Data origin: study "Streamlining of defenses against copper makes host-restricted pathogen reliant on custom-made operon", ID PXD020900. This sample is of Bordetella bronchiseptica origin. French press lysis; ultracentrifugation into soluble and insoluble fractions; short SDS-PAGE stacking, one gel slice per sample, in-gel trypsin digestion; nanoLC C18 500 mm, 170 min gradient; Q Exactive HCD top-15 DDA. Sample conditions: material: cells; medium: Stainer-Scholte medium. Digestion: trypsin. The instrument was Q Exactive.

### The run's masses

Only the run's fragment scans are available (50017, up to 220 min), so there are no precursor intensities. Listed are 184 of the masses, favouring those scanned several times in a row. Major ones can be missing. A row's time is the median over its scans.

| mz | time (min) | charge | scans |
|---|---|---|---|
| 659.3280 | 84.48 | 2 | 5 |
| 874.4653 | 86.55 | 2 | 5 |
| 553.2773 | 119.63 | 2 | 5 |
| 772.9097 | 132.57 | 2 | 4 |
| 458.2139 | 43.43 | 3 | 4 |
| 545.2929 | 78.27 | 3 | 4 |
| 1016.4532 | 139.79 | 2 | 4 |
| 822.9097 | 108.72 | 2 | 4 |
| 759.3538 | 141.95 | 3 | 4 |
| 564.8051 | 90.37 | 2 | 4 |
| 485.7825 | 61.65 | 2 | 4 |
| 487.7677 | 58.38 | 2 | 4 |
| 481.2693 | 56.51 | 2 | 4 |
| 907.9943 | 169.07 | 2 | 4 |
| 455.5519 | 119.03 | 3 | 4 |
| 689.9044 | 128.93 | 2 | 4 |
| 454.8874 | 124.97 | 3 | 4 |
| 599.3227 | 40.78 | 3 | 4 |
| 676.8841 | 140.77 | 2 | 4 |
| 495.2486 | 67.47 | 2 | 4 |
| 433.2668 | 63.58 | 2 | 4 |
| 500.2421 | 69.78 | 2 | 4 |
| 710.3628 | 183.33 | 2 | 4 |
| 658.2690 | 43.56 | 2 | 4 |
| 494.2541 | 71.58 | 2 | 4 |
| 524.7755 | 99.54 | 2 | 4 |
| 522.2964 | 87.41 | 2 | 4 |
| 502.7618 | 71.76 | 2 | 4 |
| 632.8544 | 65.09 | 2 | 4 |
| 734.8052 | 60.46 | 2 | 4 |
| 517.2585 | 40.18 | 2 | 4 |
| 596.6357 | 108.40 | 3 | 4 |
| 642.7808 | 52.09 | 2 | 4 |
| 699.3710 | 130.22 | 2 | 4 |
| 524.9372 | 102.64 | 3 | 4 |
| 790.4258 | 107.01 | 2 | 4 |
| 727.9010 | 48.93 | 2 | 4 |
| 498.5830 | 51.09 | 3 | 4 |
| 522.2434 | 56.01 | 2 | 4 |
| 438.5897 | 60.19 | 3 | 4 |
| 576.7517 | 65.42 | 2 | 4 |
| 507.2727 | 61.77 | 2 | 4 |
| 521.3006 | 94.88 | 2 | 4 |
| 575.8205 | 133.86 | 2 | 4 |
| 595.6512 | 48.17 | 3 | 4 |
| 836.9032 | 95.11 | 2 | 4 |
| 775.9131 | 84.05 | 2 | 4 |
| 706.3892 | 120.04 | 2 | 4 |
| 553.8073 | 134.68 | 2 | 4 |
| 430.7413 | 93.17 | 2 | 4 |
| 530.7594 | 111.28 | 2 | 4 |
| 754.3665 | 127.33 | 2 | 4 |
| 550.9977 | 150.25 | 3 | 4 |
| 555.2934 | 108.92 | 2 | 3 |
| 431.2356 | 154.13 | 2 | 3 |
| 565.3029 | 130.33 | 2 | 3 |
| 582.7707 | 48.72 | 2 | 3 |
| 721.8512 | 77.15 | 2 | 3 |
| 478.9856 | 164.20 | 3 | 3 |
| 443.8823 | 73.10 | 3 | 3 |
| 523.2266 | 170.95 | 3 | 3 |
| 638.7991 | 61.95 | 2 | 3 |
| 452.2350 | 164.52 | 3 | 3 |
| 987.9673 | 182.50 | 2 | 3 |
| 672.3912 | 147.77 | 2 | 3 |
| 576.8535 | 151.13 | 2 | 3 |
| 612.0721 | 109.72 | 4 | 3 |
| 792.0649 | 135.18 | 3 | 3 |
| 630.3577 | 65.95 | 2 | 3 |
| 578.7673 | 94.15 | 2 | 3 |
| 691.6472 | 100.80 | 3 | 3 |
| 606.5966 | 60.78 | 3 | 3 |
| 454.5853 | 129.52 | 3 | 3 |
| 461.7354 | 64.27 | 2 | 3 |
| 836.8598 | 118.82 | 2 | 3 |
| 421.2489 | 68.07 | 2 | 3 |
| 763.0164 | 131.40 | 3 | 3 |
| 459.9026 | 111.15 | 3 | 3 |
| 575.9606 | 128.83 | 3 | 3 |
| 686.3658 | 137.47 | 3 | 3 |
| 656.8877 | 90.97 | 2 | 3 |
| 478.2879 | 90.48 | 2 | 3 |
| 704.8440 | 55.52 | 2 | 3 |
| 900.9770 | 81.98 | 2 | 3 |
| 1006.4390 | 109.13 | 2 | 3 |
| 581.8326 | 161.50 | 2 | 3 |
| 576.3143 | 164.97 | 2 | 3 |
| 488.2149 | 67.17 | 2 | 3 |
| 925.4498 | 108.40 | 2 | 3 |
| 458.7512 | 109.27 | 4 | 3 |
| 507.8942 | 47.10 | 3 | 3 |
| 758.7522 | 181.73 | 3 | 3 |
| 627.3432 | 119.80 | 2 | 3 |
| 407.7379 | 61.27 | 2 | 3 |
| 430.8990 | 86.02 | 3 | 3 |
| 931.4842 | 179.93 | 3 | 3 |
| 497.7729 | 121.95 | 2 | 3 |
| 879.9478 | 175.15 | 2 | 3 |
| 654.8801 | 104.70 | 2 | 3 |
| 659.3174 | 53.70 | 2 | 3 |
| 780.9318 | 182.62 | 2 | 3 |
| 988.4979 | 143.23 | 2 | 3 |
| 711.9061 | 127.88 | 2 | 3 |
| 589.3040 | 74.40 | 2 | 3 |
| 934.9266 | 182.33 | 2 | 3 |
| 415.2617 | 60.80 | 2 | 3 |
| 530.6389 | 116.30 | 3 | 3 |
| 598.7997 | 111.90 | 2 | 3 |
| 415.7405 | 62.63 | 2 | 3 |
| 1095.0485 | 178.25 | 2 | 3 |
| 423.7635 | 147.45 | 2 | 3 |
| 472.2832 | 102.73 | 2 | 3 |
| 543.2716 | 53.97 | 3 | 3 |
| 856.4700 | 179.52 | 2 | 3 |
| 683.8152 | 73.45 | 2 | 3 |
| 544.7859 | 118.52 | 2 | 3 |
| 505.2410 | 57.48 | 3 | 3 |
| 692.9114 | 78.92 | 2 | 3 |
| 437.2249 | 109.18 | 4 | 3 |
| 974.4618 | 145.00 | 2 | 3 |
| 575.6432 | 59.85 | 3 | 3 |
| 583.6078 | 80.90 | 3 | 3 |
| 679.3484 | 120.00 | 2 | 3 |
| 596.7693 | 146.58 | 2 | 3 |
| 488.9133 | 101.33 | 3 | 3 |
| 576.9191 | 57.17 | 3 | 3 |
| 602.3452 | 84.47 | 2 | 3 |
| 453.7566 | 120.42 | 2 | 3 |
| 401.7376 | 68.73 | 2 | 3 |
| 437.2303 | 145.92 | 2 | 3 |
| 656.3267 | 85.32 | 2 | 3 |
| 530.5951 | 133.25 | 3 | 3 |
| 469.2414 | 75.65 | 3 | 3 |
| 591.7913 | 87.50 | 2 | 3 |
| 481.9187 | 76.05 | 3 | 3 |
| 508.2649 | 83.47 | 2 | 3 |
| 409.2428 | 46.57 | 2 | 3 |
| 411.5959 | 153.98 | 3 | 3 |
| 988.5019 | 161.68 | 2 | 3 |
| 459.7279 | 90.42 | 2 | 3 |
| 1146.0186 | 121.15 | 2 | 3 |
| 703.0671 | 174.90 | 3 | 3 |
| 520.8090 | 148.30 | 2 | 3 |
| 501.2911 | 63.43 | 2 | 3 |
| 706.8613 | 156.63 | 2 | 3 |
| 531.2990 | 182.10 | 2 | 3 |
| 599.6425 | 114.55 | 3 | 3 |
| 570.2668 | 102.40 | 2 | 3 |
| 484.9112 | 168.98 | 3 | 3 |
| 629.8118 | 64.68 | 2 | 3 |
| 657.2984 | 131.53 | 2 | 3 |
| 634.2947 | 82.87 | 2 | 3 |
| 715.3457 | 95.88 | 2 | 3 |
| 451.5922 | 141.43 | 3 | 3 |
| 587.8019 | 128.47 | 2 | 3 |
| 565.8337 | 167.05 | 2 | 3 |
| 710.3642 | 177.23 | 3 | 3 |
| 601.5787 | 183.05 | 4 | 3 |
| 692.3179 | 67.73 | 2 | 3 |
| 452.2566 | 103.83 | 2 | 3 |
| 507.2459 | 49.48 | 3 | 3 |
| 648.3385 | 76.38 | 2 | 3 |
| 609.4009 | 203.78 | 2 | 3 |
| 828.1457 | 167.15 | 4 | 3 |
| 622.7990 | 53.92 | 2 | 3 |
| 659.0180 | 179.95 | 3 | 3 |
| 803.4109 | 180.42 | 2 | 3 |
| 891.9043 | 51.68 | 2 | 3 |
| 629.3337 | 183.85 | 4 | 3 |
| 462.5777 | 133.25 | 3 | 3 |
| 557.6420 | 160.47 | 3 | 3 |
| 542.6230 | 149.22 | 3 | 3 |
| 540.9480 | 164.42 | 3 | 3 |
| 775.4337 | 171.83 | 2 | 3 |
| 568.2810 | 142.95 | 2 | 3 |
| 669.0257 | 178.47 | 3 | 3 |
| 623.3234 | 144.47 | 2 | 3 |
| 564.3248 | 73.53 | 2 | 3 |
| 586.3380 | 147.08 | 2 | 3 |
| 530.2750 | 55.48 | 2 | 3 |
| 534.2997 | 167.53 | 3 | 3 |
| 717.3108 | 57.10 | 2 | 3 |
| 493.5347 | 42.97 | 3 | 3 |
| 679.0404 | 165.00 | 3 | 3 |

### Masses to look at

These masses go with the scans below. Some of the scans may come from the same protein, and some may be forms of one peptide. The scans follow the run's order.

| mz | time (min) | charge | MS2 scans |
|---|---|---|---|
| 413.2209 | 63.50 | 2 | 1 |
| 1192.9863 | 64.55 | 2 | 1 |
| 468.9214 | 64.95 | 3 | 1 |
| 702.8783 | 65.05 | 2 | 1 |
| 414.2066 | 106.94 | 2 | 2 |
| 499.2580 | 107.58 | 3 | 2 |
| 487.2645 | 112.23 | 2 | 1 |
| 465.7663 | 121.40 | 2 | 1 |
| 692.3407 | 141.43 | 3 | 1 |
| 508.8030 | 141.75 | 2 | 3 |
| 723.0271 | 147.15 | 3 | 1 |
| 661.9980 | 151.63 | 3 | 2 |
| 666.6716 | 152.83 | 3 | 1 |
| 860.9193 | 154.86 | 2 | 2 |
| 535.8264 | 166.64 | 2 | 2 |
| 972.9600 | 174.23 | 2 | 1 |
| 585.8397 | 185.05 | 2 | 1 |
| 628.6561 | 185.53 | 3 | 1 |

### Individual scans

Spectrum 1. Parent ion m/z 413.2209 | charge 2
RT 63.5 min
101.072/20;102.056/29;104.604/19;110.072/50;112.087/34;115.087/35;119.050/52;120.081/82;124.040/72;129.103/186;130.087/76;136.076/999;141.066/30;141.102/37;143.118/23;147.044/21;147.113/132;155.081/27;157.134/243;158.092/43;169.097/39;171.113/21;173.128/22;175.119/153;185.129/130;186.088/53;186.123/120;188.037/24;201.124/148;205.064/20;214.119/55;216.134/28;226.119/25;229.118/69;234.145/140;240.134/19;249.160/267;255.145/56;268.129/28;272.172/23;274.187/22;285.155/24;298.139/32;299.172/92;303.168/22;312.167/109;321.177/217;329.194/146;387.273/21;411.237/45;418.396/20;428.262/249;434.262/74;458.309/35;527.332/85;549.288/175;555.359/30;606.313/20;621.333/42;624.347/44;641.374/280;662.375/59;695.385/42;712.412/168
Fragment matches: 147.113 is y1 +K, 234.145 is y2 +S, 321.177 is y3 +S, 434.262 is y4 +I, 549.288 is y5 +D, 662.375 is y6 +I, 129.103 is y1-H2O, 130.087 is y1-NH3, 216.134 is y2-H2O, 303.168 is y3-H2O, 249.160 is a2, 136.076 is imm(Y)
Possible sequences:
  YIDISSK | almost certain, 99%
Likely interfering peptide: LANVVGPR (2+, m/z 413.25): 175.119 is y1, 185.129 is b2, 272.172 is y2, 299.172 is b3, 329.194 is y3, 428.262 is y4, 527.332 is y5, 641.374 is y6, 712.412 is y7

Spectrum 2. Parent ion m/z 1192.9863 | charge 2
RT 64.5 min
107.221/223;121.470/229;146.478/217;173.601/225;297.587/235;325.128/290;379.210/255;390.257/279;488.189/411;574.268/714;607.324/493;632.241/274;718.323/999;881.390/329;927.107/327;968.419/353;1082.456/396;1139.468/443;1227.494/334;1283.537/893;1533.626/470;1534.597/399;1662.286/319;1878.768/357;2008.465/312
Fragment matches: none
Possible sequences: no peptide assigned
Part of the spectrum fits: GGGGGGYGSGGSSYGSGGGSYGSGGGGGGGR (2+, m/z 1192.48): 574.268 is y8, 718.323 is y10, 881.390 is y11, 968.419 is y12, 1082.456 is y14, 1283.537 is y17, 1533.626 is y19, 1878.768 is y24

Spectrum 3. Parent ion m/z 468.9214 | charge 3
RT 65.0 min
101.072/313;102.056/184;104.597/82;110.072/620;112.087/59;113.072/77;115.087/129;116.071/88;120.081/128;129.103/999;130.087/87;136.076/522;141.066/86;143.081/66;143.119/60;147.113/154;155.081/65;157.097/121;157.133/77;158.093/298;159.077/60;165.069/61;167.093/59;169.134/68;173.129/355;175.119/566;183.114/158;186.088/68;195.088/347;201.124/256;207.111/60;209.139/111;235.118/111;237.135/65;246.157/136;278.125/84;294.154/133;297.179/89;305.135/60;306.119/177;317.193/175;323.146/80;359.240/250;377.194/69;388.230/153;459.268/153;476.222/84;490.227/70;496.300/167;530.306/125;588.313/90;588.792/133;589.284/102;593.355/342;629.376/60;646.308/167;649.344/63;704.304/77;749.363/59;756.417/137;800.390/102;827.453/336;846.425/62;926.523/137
Fragment matches: 175.119 is y1 +R, 246.157 is y2 +A, 359.240 is y3 +L, 496.300 is y4 +H, 593.355 is y5 +P, 297.179 is y5++, 756.417 is y6 +Y, 827.453 is y7 +A, 926.523 is y8 +V, 157.097 is b2 +GV, 649.344 is b7, 158.093 is y1-NH3, 129.103 is a2, 167.093 is internal GH-CO, 186.088 is internal QG, 195.088 is internal GH, 209.139 is internal HV-CO, 235.118 is internal PH, 237.135 is internal HV, 294.154 is internal GHV, 323.146 is internal QGH, 101.072 is imm(Q), 110.072 is imm(H), 112.087 is imm(R-NH3), 136.076 is imm(Y)
Possible sequences:
  GVQGHVAYPHLAR | almost certain, 99%
Likely interfering peptide: LDGRYPDEAAAAR (3+, m/z 468.90): 317.193 is y3, 388.230 is y4, 459.268 is y5, 588.313 is y6, 800.390 is y8

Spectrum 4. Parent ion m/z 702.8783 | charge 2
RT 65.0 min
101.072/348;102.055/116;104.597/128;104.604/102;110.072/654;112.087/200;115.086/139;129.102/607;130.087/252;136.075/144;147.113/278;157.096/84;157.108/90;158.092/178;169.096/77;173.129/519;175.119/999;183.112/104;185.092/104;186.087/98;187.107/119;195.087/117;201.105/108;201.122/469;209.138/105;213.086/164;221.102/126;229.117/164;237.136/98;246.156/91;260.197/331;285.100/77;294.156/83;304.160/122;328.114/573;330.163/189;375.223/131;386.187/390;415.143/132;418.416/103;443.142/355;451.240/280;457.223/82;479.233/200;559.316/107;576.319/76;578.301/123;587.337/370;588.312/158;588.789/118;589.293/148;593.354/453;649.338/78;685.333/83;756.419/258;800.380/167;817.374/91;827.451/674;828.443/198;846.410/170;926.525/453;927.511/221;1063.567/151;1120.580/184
The same neutral mass as scan 3, in a different charge state and at about the same time. Recurring here: scan 3's b2, b7, y1, y2, y5, y6, y7 and y8.
Fragment matches: 175.119 is y1 +R, 246.156 is y2 +A, 593.354 is y5 +PHL, 756.419 is y6 +Y, 827.451 is y7 +A, 926.525 is y8 +V, 1063.567 is y9 +H, 1120.580 is y10 +G, 157.096 is b2 +GV, 479.233 is b5 +QGH, 578.301 is b6 +V, 649.338 is b7 +A, 157.108 is y1-H2O, 158.092 is y1-NH3, 576.319 is y5-NH3, 129.102 is a2, 451.240 is a5, 294.156 is internal GHV, 101.072 is imm(Q), 110.072 is imm(H), 112.087 is imm(R-NH3), 136.075 is imm(Y)
Possible sequences:
  GVQGHVAYPHLAR | almost certain, 99%

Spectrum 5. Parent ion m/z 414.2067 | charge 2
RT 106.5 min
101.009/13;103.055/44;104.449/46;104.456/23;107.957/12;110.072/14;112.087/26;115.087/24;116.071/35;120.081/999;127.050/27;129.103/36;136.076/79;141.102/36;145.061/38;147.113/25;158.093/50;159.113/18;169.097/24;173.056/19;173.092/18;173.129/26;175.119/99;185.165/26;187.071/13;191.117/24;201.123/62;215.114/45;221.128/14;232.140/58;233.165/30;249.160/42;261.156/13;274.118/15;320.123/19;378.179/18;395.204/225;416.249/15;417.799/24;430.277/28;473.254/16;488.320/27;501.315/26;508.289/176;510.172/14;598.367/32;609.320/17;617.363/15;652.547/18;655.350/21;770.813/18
Fragment matches: 175.119 is y1 +R, 232.140 is y2 +G, 395.204 is y3 +Y, 508.289 is y4 +L, 655.350 is y5 +F, 173.056 is b2 +DG, 320.123 is b3 +F, 158.093 is y1-NH3, 215.114 is y2-NH3, 378.179 is y3-NH3, 145.061 is a2, 112.087 is imm(R-NH3), 120.081 is imm(F), 136.076 is imm(Y)
Possible sequences:
  DGFLYGR | almost certain, 99%

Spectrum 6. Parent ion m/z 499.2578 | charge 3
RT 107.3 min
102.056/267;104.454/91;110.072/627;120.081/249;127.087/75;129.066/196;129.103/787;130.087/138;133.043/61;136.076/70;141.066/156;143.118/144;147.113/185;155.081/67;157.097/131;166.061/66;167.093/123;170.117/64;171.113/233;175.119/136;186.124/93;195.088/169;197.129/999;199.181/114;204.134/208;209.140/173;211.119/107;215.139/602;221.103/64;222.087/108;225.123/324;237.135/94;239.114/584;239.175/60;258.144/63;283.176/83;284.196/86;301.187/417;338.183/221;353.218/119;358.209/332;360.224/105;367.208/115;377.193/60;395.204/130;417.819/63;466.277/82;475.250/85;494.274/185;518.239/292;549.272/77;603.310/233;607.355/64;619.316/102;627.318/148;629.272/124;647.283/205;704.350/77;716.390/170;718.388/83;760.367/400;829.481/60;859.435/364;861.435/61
Fragment matches: 147.113 is y1 +K, 204.134 is y2 +G, 301.187 is y3 +P, 358.209 is y4 +G, 518.239 is y5 +C(cam), 647.283 is y6 +E, 760.367 is y7 +I, 859.435 is y8 +V, 549.272 is y10++ +TH, 627.318 is y12++ +GV, 129.103 is y1-H2O, 130.087 is y1-NH3, 186.124 is y2-H2O, 283.176 is y3-H2O, 629.272 is y6-H2O, 225.123 is b2-H2O, 619.316 is b6-H2O, 718.388 is b7-H2O, 102.056 is a1, 215.139 is a2, 127.087 is internal GP-CO, 143.118 is internal LG-CO, 155.081 is internal GP, 157.097 is internal GV, 171.113 is internal LG, 209.140 is internal HV-CO, 211.119 is internal TH-CO, 221.103 is internal TH-H2O, 237.135 is internal HV, 239.114 is internal TH, 258.144 is internal GVT, 338.183 is internal VTH, 395.204 is internal GVTH, 110.072 is imm(H), 133.043 is imm(C(cam))
Possible sequences:
  ELGVTHVIEC(cam)GPGK | almost certain, 99%

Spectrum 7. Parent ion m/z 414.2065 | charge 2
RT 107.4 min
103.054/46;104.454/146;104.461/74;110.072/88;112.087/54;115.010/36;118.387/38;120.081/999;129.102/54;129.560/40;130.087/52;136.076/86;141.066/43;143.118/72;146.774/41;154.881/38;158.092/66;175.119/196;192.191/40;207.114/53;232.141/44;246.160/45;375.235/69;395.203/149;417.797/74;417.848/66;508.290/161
Same precursor as scan 5. Recurring here: that scan's y1, y2, y3 and y4.
Fragment matches: 175.119 is y1 +R, 232.141 is y2 +G, 395.203 is y3 +Y, 508.290 is y4 +L, 158.092 is y1-NH3, 112.087 is imm(R-NH3), 120.081 is imm(F), 136.076 is imm(Y)
Possible sequences:
  DGFLYGR | almost certain, 98%

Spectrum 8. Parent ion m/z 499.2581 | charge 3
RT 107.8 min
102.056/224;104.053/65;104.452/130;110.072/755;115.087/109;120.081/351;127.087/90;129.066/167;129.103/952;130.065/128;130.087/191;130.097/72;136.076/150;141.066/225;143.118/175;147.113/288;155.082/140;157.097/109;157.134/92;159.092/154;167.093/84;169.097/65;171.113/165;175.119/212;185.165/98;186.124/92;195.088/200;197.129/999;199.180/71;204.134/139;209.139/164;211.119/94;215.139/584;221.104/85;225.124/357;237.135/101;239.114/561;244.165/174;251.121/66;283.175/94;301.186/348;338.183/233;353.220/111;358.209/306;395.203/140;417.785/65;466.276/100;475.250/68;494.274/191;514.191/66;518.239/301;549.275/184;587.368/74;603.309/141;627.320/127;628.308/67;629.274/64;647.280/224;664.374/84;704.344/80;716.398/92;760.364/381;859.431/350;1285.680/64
The same precursor as scan 6. Shared peaks include that scan's y3, y4, y5, y6, y7, y8, y10++ and y12++.
Fragment matches: 147.113 is y1 +K, 204.134 is y2 +G, 301.186 is y3 +P, 358.209 is y4 +G, 518.239 is y5 +C(cam), 647.280 is y6 +E, 760.364 is y7 +I, 859.431 is y8 +V, 549.275 is y10++ +TH, 627.320 is y12++ +GV, 129.103 is y1-H2O, 130.087 is y1-NH3, 186.124 is y2-H2O, 283.175 is y3-H2O, 629.274 is y6-H2O, 225.124 is b2-H2O, 102.056 is a1, 215.139 is a2, 338.183 is internal VTH, 395.203 is internal GVTH, 110.072 is imm(H)
Possible sequences:
  ELGVTHVIEC(cam)GPGK | almost certain, 99%

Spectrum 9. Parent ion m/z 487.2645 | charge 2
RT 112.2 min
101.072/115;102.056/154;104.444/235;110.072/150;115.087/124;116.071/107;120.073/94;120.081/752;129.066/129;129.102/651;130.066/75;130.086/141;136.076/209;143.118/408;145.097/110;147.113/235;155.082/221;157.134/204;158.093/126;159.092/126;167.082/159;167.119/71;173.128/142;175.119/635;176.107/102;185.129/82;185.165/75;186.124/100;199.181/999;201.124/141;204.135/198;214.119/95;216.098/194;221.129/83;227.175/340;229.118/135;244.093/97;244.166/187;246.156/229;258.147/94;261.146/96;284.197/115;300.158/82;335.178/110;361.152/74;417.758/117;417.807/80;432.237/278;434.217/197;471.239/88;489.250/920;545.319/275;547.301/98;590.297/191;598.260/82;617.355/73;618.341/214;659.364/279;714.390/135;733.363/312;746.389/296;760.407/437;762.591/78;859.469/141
Fragment matches: 175.119 is y1 +R, 246.156 is y2 +A, 432.237 is y3 +W, 545.319 is y4 +L, 659.364 is y5 +N, 760.407 is y6 +T, 859.469 is y7 +V, 214.119 is b3 +GGV, 158.093 is y1-NH3, 186.124 is a3, 258.147 is internal GVT, 159.092 is imm(W)
Possible sequences:
  GGVTNLWAR | almost certain, 99%
Likely interfering peptide: ILGVTPGMGK (2+, m/z 486.78): 147.113 is y1, 204.135 is y2, 227.175 is b2, 284.197 is b3, 335.178 is y3, 489.250 is y5, 590.297 is y6, 746.389 is y8

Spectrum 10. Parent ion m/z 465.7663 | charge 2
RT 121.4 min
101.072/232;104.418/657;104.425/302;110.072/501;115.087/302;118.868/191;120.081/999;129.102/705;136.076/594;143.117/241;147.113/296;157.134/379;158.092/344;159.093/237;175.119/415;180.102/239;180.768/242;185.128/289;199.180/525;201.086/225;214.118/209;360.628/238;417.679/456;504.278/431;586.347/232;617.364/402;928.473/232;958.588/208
Fragment matches: 175.119 is y1 +R, 504.278 is y4 +ELS, 617.364 is y5 +L, 201.086 is b2 +EA, 158.092 is y1-NH3
Possible sequences:
  EALLELSR | more likely than not, 80%
  something else | less likely, 20%

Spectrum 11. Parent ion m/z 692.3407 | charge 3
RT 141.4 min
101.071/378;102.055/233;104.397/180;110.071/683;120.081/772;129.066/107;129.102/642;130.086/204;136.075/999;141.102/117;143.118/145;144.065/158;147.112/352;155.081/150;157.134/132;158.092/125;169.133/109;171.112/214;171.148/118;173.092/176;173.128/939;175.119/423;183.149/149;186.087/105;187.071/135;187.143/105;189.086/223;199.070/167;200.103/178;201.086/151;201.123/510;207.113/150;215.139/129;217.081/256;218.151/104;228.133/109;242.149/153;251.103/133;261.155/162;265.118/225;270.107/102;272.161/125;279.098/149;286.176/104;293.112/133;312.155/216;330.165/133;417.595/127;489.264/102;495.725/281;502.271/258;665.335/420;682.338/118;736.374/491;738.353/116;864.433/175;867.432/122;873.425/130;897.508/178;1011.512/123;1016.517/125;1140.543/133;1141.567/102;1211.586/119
Fragment matches: 175.119 is y1 +R, 502.271 is y4 +AQQ, 665.335 is y5 +Y, 736.374 is y6 +A, 864.433 is y7 +Q, 873.425 is y15++, 217.081 is b2 +DT, 330.165 is b3 +L, 1011.512 is b9, 1140.543 is b10 +E, 1211.586 is b11 +A, 158.092 is y1-NH3, 199.070 is b2-H2O, 312.155 is b3-H2O, 189.086 is a2, 101.071 is imm(Q), 102.055 is imm(E), 136.075 is imm(Y)
Possible sequences:
  DTLLERPADEAQAYAQQR | almost certain, 99%

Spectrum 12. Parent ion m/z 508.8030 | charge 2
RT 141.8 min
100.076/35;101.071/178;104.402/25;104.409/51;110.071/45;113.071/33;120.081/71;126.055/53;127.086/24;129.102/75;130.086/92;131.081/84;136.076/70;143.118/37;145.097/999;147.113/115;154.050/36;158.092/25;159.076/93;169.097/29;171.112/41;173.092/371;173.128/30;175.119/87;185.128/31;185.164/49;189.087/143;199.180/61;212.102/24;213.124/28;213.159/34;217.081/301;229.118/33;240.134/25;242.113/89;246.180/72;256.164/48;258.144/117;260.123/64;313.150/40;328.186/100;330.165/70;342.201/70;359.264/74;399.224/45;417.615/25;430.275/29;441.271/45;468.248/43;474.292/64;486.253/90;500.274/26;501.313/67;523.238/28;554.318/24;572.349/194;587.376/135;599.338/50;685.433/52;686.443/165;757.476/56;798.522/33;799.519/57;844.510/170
Fragment matches: 147.113 is y1 +K, 246.180 is y2 +V, 359.264 is y3 +L, 474.292 is y4 +D, 587.376 is y5 +L, 686.443 is y6 +V, 757.476 is y7 +A, 844.510 is y8 +S, 173.092 is b2 +TA, 260.123 is b3 +S, 129.102 is y1-H2O, 130.086 is y1-NH3, 242.113 is b3-H2O, 313.150 is b4-H2O, 145.097 is a2, 131.081 is internal AS-CO, 143.118 is internal AV-CO, 159.076 is internal AS, 171.112 is internal AV, 185.164 is internal VL-CO, 213.159 is internal VL, 229.118 is internal LD, 240.134 is internal SAV-H2O, 258.144 is internal SAV, 328.186 is internal VLD, 342.201 is internal LDL, 399.224 is internal AVLD, 441.271 is internal VLDL
Possible sequences:
  TASAVLDLVK | almost certain, 99%

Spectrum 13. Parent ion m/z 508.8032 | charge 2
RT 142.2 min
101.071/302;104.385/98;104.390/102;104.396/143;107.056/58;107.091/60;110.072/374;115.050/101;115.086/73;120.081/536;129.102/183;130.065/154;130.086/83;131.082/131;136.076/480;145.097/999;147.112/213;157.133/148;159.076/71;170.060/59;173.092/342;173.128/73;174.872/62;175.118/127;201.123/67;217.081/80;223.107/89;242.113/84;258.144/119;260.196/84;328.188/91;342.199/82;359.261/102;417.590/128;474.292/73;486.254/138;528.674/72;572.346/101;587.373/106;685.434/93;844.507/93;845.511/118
The same precursor as scan 12. Shared peaks include scan 12's b2, y1, y3, y4, y5 and y8.
Fragment matches: 147.112 is y1 +K, 359.261 is y3 +LV, 474.292 is y4 +D, 587.373 is y5 +L, 844.507 is y8 +SAV, 173.092 is b2 +TA, 129.102 is y1-H2O, 130.086 is y1-NH3, 242.113 is b3-H2O, 145.097 is a2, 258.144 is internal SAV, 328.188 is internal VLD, 342.199 is internal LDL
Possible sequences:
  TASAVLDLVK | almost certain, 99%

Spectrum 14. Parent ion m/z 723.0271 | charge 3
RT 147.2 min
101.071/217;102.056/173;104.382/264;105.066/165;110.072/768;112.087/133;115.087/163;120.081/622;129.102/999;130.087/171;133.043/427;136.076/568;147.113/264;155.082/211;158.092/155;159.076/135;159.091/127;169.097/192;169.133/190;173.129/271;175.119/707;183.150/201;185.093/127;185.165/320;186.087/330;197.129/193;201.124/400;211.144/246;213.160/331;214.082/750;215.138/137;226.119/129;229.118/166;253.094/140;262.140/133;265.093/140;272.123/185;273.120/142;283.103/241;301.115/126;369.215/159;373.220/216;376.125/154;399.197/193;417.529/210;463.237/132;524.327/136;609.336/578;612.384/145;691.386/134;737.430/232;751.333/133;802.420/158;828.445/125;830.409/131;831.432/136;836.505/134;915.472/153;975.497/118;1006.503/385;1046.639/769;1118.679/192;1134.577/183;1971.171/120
Fragment matches: 175.119 is y1 +R, 201.124 is b2 +TV, 1006.503 is b10, 1134.577 is b12 +GA, 158.092 is y1-NH3, 173.129 is a2, 112.087 is imm(R-NH3), 120.081 is imm(F), 133.043 is imm(C(cam))
Possible sequences:
  TVAFIGVGNM(ox)GAPM(ox)ARC(cam)ARR | about even, 40%
  something else | about even, 60%

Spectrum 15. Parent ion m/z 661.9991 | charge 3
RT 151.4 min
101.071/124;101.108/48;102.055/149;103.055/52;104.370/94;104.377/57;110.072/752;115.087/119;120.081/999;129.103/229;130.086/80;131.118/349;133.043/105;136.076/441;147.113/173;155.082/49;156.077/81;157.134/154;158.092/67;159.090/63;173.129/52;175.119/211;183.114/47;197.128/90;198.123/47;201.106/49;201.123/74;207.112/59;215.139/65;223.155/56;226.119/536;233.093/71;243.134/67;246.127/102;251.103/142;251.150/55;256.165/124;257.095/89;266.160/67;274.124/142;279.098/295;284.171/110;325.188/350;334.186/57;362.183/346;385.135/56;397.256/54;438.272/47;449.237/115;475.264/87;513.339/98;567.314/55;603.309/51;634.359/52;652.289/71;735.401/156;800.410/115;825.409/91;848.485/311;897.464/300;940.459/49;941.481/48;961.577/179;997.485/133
Fragment matches: 147.113 is y1 +K, 284.171 is y2 +H, 397.256 is y3 +I, 940.459 is y8, 997.485 is y9 +G, 274.124 is b2 +IC(cam), 129.103 is y1-H2O, 130.086 is y1-NH3, 266.160 is y2-H2O, 825.409 is y7-H2O, 246.127 is a2, 325.188 is internal PQV, 438.272 is internal PQVI, 567.314 is internal PQVIE, 101.071 is imm(Q), 101.108 is imm(K), 102.055 is imm(E), 110.072 is imm(H), 120.081 is imm(F), 133.043 is imm(C(cam))
Possible sequences:
  IC(cam)PQVIEFGPC(cam)NATIHK | highly likely, 90%

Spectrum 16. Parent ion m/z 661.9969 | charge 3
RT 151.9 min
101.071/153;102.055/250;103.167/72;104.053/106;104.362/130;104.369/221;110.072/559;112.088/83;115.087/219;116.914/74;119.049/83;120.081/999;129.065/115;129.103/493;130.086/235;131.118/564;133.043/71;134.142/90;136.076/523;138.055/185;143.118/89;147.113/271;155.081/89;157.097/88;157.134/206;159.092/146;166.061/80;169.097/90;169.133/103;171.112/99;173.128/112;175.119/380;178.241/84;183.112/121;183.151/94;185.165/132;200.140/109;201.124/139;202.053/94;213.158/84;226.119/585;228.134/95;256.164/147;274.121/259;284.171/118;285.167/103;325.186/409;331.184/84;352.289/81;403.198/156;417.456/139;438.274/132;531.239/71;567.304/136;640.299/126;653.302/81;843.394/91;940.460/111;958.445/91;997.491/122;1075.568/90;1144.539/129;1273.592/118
The same precursor as scan 15. Recurring here: scan 15's b2, y1, y2, y8 and y9.
Fragment matches: 147.113 is y1 +K, 284.171 is y2 +H, 940.460 is y8, 997.491 is y9 +G, 1144.539 is y10 +F, 1273.592 is y11 +E, 274.121 is b2 +IC(cam), 129.103 is y1-H2O, 130.086 is y1-NH3, 325.186 is internal PQV, 101.071 is imm(Q), 102.055 is imm(E), 110.072 is imm(H), 120.081 is imm(F), 133.043 is imm(C(cam))
Possible sequences:
  IC(cam)PQVIEFGPC(cam)NATIHK | highly likely, 90%

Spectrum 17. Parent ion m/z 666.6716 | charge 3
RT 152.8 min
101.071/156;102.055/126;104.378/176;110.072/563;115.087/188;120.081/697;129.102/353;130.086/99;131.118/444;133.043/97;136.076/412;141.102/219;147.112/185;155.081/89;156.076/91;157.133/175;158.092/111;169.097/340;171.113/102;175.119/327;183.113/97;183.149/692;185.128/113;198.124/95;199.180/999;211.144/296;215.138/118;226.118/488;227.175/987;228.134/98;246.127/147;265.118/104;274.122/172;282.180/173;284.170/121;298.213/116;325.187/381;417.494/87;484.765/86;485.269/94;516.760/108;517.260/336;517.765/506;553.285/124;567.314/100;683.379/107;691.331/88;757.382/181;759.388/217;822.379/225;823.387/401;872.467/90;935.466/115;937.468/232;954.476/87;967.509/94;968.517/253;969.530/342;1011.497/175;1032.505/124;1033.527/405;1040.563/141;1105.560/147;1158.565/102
Fragment matches: 147.112 is y1 +K, 284.170 is y2 +H, 683.379 is y6, 954.476 is y8 +PC(pam), 1011.497 is y9 +G, 1158.565 is y10 +F, 274.122 is b2 +IC(cam), 129.102 is y1-H2O, 130.086 is y1-NH3, 246.127 is a2, 325.187 is internal PQV, 101.071 is imm(Q), 102.055 is imm(E), 110.072 is imm(H), 120.081 is imm(F), 133.043 is imm(C(cam))
Possible sequences:
  IC(cam)PQVIEFGPC(pam)NATIHK | about even, 40%
  something else | about even, 60%

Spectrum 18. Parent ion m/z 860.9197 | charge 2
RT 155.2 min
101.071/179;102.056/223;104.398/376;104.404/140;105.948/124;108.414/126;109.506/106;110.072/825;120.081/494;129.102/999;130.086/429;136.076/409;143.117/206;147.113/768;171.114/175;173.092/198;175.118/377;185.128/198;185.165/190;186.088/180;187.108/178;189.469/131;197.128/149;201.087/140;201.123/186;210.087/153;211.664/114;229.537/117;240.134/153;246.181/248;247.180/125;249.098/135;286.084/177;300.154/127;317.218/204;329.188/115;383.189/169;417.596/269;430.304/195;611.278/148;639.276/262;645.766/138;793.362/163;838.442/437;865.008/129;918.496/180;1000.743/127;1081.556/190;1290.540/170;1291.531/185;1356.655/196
Fragment matches: 147.113 is y1 +K, 246.181 is y2 +V, 317.218 is y3 +A, 430.304 is y4 +L, 918.496 is y8, 1081.556 is y9 +Y, 639.276 is b6, 1290.540 is b11, 645.766 is b11++, 129.102 is y1-H2O, 130.086 is y1-NH3, 240.134 is b3-H2O, 611.278 is a6, 300.154 is internal DLA, 102.056 is imm(E), 110.072 is imm(H), 136.076 is imm(Y)
Possible sequences:
  ASVDEHYEMIDLAVK as its M+1 isotope | highly likely, 90%

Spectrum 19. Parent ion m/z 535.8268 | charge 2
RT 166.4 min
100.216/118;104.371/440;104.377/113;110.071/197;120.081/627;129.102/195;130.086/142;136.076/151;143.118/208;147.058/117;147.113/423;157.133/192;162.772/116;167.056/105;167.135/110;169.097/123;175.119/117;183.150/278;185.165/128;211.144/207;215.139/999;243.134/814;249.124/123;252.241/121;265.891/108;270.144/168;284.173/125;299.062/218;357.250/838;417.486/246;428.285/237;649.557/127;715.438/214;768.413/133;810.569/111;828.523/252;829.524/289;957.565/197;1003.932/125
Fragment matches: 147.113 is y1 +K, 357.250 is y3 +PL, 428.285 is y4 +A, 715.438 is y7 +SSL, 828.523 is y8 +L, 957.565 is y9 +E, 243.134 is b2 +IE, 129.102 is y1-H2O, 130.086 is y1-NH3, 215.139 is a2, 169.097 is internal AP, 183.150 is internal PL-CO, 211.144 is internal PL
Possible sequences:
  IELSSLAPLK | almost certain, 99%

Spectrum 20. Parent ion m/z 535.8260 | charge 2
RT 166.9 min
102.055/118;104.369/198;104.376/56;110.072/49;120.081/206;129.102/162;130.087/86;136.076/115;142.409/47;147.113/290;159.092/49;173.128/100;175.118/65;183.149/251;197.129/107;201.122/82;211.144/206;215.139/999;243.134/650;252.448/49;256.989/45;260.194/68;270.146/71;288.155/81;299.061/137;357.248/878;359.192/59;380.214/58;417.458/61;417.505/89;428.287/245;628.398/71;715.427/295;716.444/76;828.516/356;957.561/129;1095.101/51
Same precursor as scan 19. The peaks in common include scan 19's b2, y1, y3, y4, y7, y8 and y9.
Fragment matches: 147.113 is y1 +K, 260.194 is y2 +L, 357.248 is y3 +P, 428.287 is y4 +A, 628.398 is y6 +SL, 715.427 is y7 +S, 828.516 is y8 +L, 957.561 is y9 +E, 243.134 is b2 +IE, 129.102 is y1-H2O, 130.087 is y1-NH3, 215.139 is a2, 173.128 is internal LS-CO, 183.149 is internal PL-CO, 201.122 is internal LS, 211.144 is internal PL, 270.146 is internal LSS-H2O, 288.155 is internal LSS, 359.192 is internal SSLA, 102.055 is imm(E)
Possible sequences:
  IELSSLAPLK | almost certain, 99%

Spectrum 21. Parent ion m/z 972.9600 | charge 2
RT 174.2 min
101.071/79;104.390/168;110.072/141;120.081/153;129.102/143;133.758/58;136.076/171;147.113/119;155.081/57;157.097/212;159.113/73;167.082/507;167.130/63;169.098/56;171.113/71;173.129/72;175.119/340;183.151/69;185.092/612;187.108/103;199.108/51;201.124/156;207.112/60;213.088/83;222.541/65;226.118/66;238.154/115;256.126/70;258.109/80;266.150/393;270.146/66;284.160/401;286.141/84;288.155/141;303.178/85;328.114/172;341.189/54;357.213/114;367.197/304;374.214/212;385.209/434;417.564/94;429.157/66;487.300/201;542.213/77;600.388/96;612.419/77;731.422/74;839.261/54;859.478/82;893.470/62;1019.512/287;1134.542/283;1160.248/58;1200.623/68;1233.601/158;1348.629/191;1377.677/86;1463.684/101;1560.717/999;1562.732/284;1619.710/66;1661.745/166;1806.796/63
Fragment matches: 175.119 is y1 +R, 303.178 is y2 +Q, 374.214 is y3 +A, 487.300 is y4 +L, 600.388 is y5 +L, 731.422 is y6 +M, 859.478 is y7 +Q, 1019.512 is y8 +C(cam), 1134.542 is y9 +D, 1233.601 is y10 +V, 1348.629 is y11 +D, 1463.684 is y12 +D, 1560.717 is y13 +P, 1661.745 is y14 +T, 185.092 is b2 +PS, 284.160 is b3 +V, 385.209 is b4 +T, 167.082 is b2-H2O, 266.150 is b3-H2O, 367.197 is b4-H2O, 157.097 is a2, 357.213 is a4, 159.113 is internal SV-CO, 169.098 is internal SV-H2O, 171.113 is internal TP-CO, 173.129 is internal VT-CO, 187.108 is internal SV, 199.108 is internal TP, 201.124 is internal VT, 213.088 is internal PD, 270.146 is internal SVT-H2O, 288.155 is internal SVT, 328.114 is internal PDD, 542.213 is internal PDDVD, 101.071 is imm(Q)
Possible sequences:
  PSVTPDDVDC(cam)QMLLAQR | almost certain, 99%

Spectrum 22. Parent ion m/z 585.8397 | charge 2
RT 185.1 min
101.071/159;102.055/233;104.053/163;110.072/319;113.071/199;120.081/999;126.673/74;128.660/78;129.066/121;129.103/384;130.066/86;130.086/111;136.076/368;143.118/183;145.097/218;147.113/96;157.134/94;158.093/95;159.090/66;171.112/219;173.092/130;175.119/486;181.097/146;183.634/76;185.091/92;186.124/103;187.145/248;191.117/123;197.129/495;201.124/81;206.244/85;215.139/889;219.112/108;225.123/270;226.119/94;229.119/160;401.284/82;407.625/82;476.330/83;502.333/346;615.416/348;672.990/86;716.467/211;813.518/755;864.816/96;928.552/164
Fragment matches: 175.119 is y1 +R, 401.284 is y3 +LL, 502.333 is y4 +T, 615.416 is y5 +L, 716.467 is y6 +T, 813.518 is y7 +P, 928.552 is y8 +D, 158.093 is y1-NH3, 225.123 is b2-H2O, 102.055 is a1, 215.139 is a2
Possible sequences:
  EIDPTLTLLR | almost certain, 99%

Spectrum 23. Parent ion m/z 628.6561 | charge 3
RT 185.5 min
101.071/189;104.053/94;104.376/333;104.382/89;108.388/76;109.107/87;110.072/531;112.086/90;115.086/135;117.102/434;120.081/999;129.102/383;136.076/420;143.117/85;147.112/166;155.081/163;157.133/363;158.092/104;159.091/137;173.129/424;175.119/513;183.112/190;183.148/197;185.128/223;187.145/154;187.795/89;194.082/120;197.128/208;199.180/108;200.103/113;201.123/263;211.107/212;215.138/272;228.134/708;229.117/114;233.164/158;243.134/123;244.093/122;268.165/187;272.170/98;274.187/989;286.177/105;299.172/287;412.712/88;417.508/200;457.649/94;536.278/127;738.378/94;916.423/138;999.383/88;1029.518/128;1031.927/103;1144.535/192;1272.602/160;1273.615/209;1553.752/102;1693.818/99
Fragment matches: 175.119 is y1 +R, 274.187 is y2 +V, 536.278 is y4 +FD, 916.423 is y7 +ENH, 1029.518 is y8 +L, 1144.535 is y9 +D, 1272.602 is y10 +Q, 228.134 is b2 +VQ, 299.172 is b3 +A, 158.092 is y1-NH3, 211.107 is b2-NH3, 157.133 is internal AI-CO, 173.129 is internal TV-CO, 183.112 is internal TV-H2O, 185.128 is internal AI, 187.145 is internal IT-CO, 197.128 is internal IT-H2O, 200.103 is internal QA, 201.123 is internal TV, 215.138 is internal IT, 229.117 is internal DL, 243.134 is internal LE, 244.093 is internal QD, 268.165 is internal AIT-H2O, 286.177 is internal AIT, 101.071 is imm(Q), 110.072 is imm(H), 112.086 is imm(R-NH3), 120.081 is imm(F), 1273.615 is y10 isotope
Possible sequences:
  VQAITVQDLENHFDVR | almost certain, 99%

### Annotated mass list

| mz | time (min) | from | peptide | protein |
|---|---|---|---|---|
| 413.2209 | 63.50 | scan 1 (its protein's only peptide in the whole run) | YIDISSK | Outer membrane protein W (A0ABR4RKR2) (rests on one peptide) |
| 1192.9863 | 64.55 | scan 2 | unassigned | - |
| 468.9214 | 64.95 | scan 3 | GVQGHVAYPHLAR | dapE |
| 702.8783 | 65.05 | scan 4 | GVQGHVAYPHLAR | dapE |
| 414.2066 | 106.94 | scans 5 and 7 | DGFLYGR | dapE |
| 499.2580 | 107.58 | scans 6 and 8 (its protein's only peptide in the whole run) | ELGVTHVIEC(cam)GPGK | fabD (rests on one peptide) |
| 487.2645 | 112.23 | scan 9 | GGVTNLWAR | dapE |
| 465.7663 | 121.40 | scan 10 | EALLELSR (uncertain) | FCD domain protein (A0ABR4RLL0), if the peptide is right |
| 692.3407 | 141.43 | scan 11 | DTLLERPADEAQAYAQQR | HTH-type transcriptional regulator (A0ABR4RL22) |
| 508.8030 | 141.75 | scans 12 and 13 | TASAVLDLVK | dapE |
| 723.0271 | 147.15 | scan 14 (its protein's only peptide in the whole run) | TVAFIGVGNM(ox)GAPM(ox)ARC(cam)ARR (only a guess) | NADP oxidoreductase coenzyme F420-dependent (A0ABR4RN77), if the peptide is right (rests on one peptide) |
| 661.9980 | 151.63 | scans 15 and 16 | IC(cam)PQVIEFGPC(cam)NATIHK | dapE |
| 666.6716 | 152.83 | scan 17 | IC(cam)PQVIEFGPC(pam)NATIHK (only a guess) | dapE, if the peptide is right |
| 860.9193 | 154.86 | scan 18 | ASVDEHYEMIDLAVK as its M+1 isotope | FCD domain protein (A0ABR4RLL0) |
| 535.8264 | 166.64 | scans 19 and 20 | IELSSLAPLK | dapE |
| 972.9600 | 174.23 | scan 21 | PSVTPDDVDC(cam)QMLLAQR | dapE |
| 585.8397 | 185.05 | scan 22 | EIDPTLTLLR | HTH-type transcriptional regulator (A0ABR4RL22) |
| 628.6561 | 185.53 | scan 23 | VQAITVQDLENHFDVR | FCD domain protein (A0ABR4RLL0) |

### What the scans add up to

- Scans 3, 4, 5, 7, 9, 12, 13, 15, 16, 19, 20 and 21: 7 peptides of Succinyl-diaminopimelate desuccinylase (dapE, Q7WKC6). These scans cover residues 2-11, 17-33, 47-55, 91-97, 191-203, 335-351 and 356-365 of its 379 residues. Scan 17 may belong here too.
- Scans 11 and 22: 2 peptides of HTH-type transcriptional regulator (L490_4323, A0ABR4RL22). These scans cover residues 126-153 of its 203 residues.
- Scans 18 and 23: 2 peptides of FCD domain protein (L490_0221, A0ABR4RLL0). These scans cover residues 72-87 and 175-189 of its 214 residues. Scan 10 may belong here too.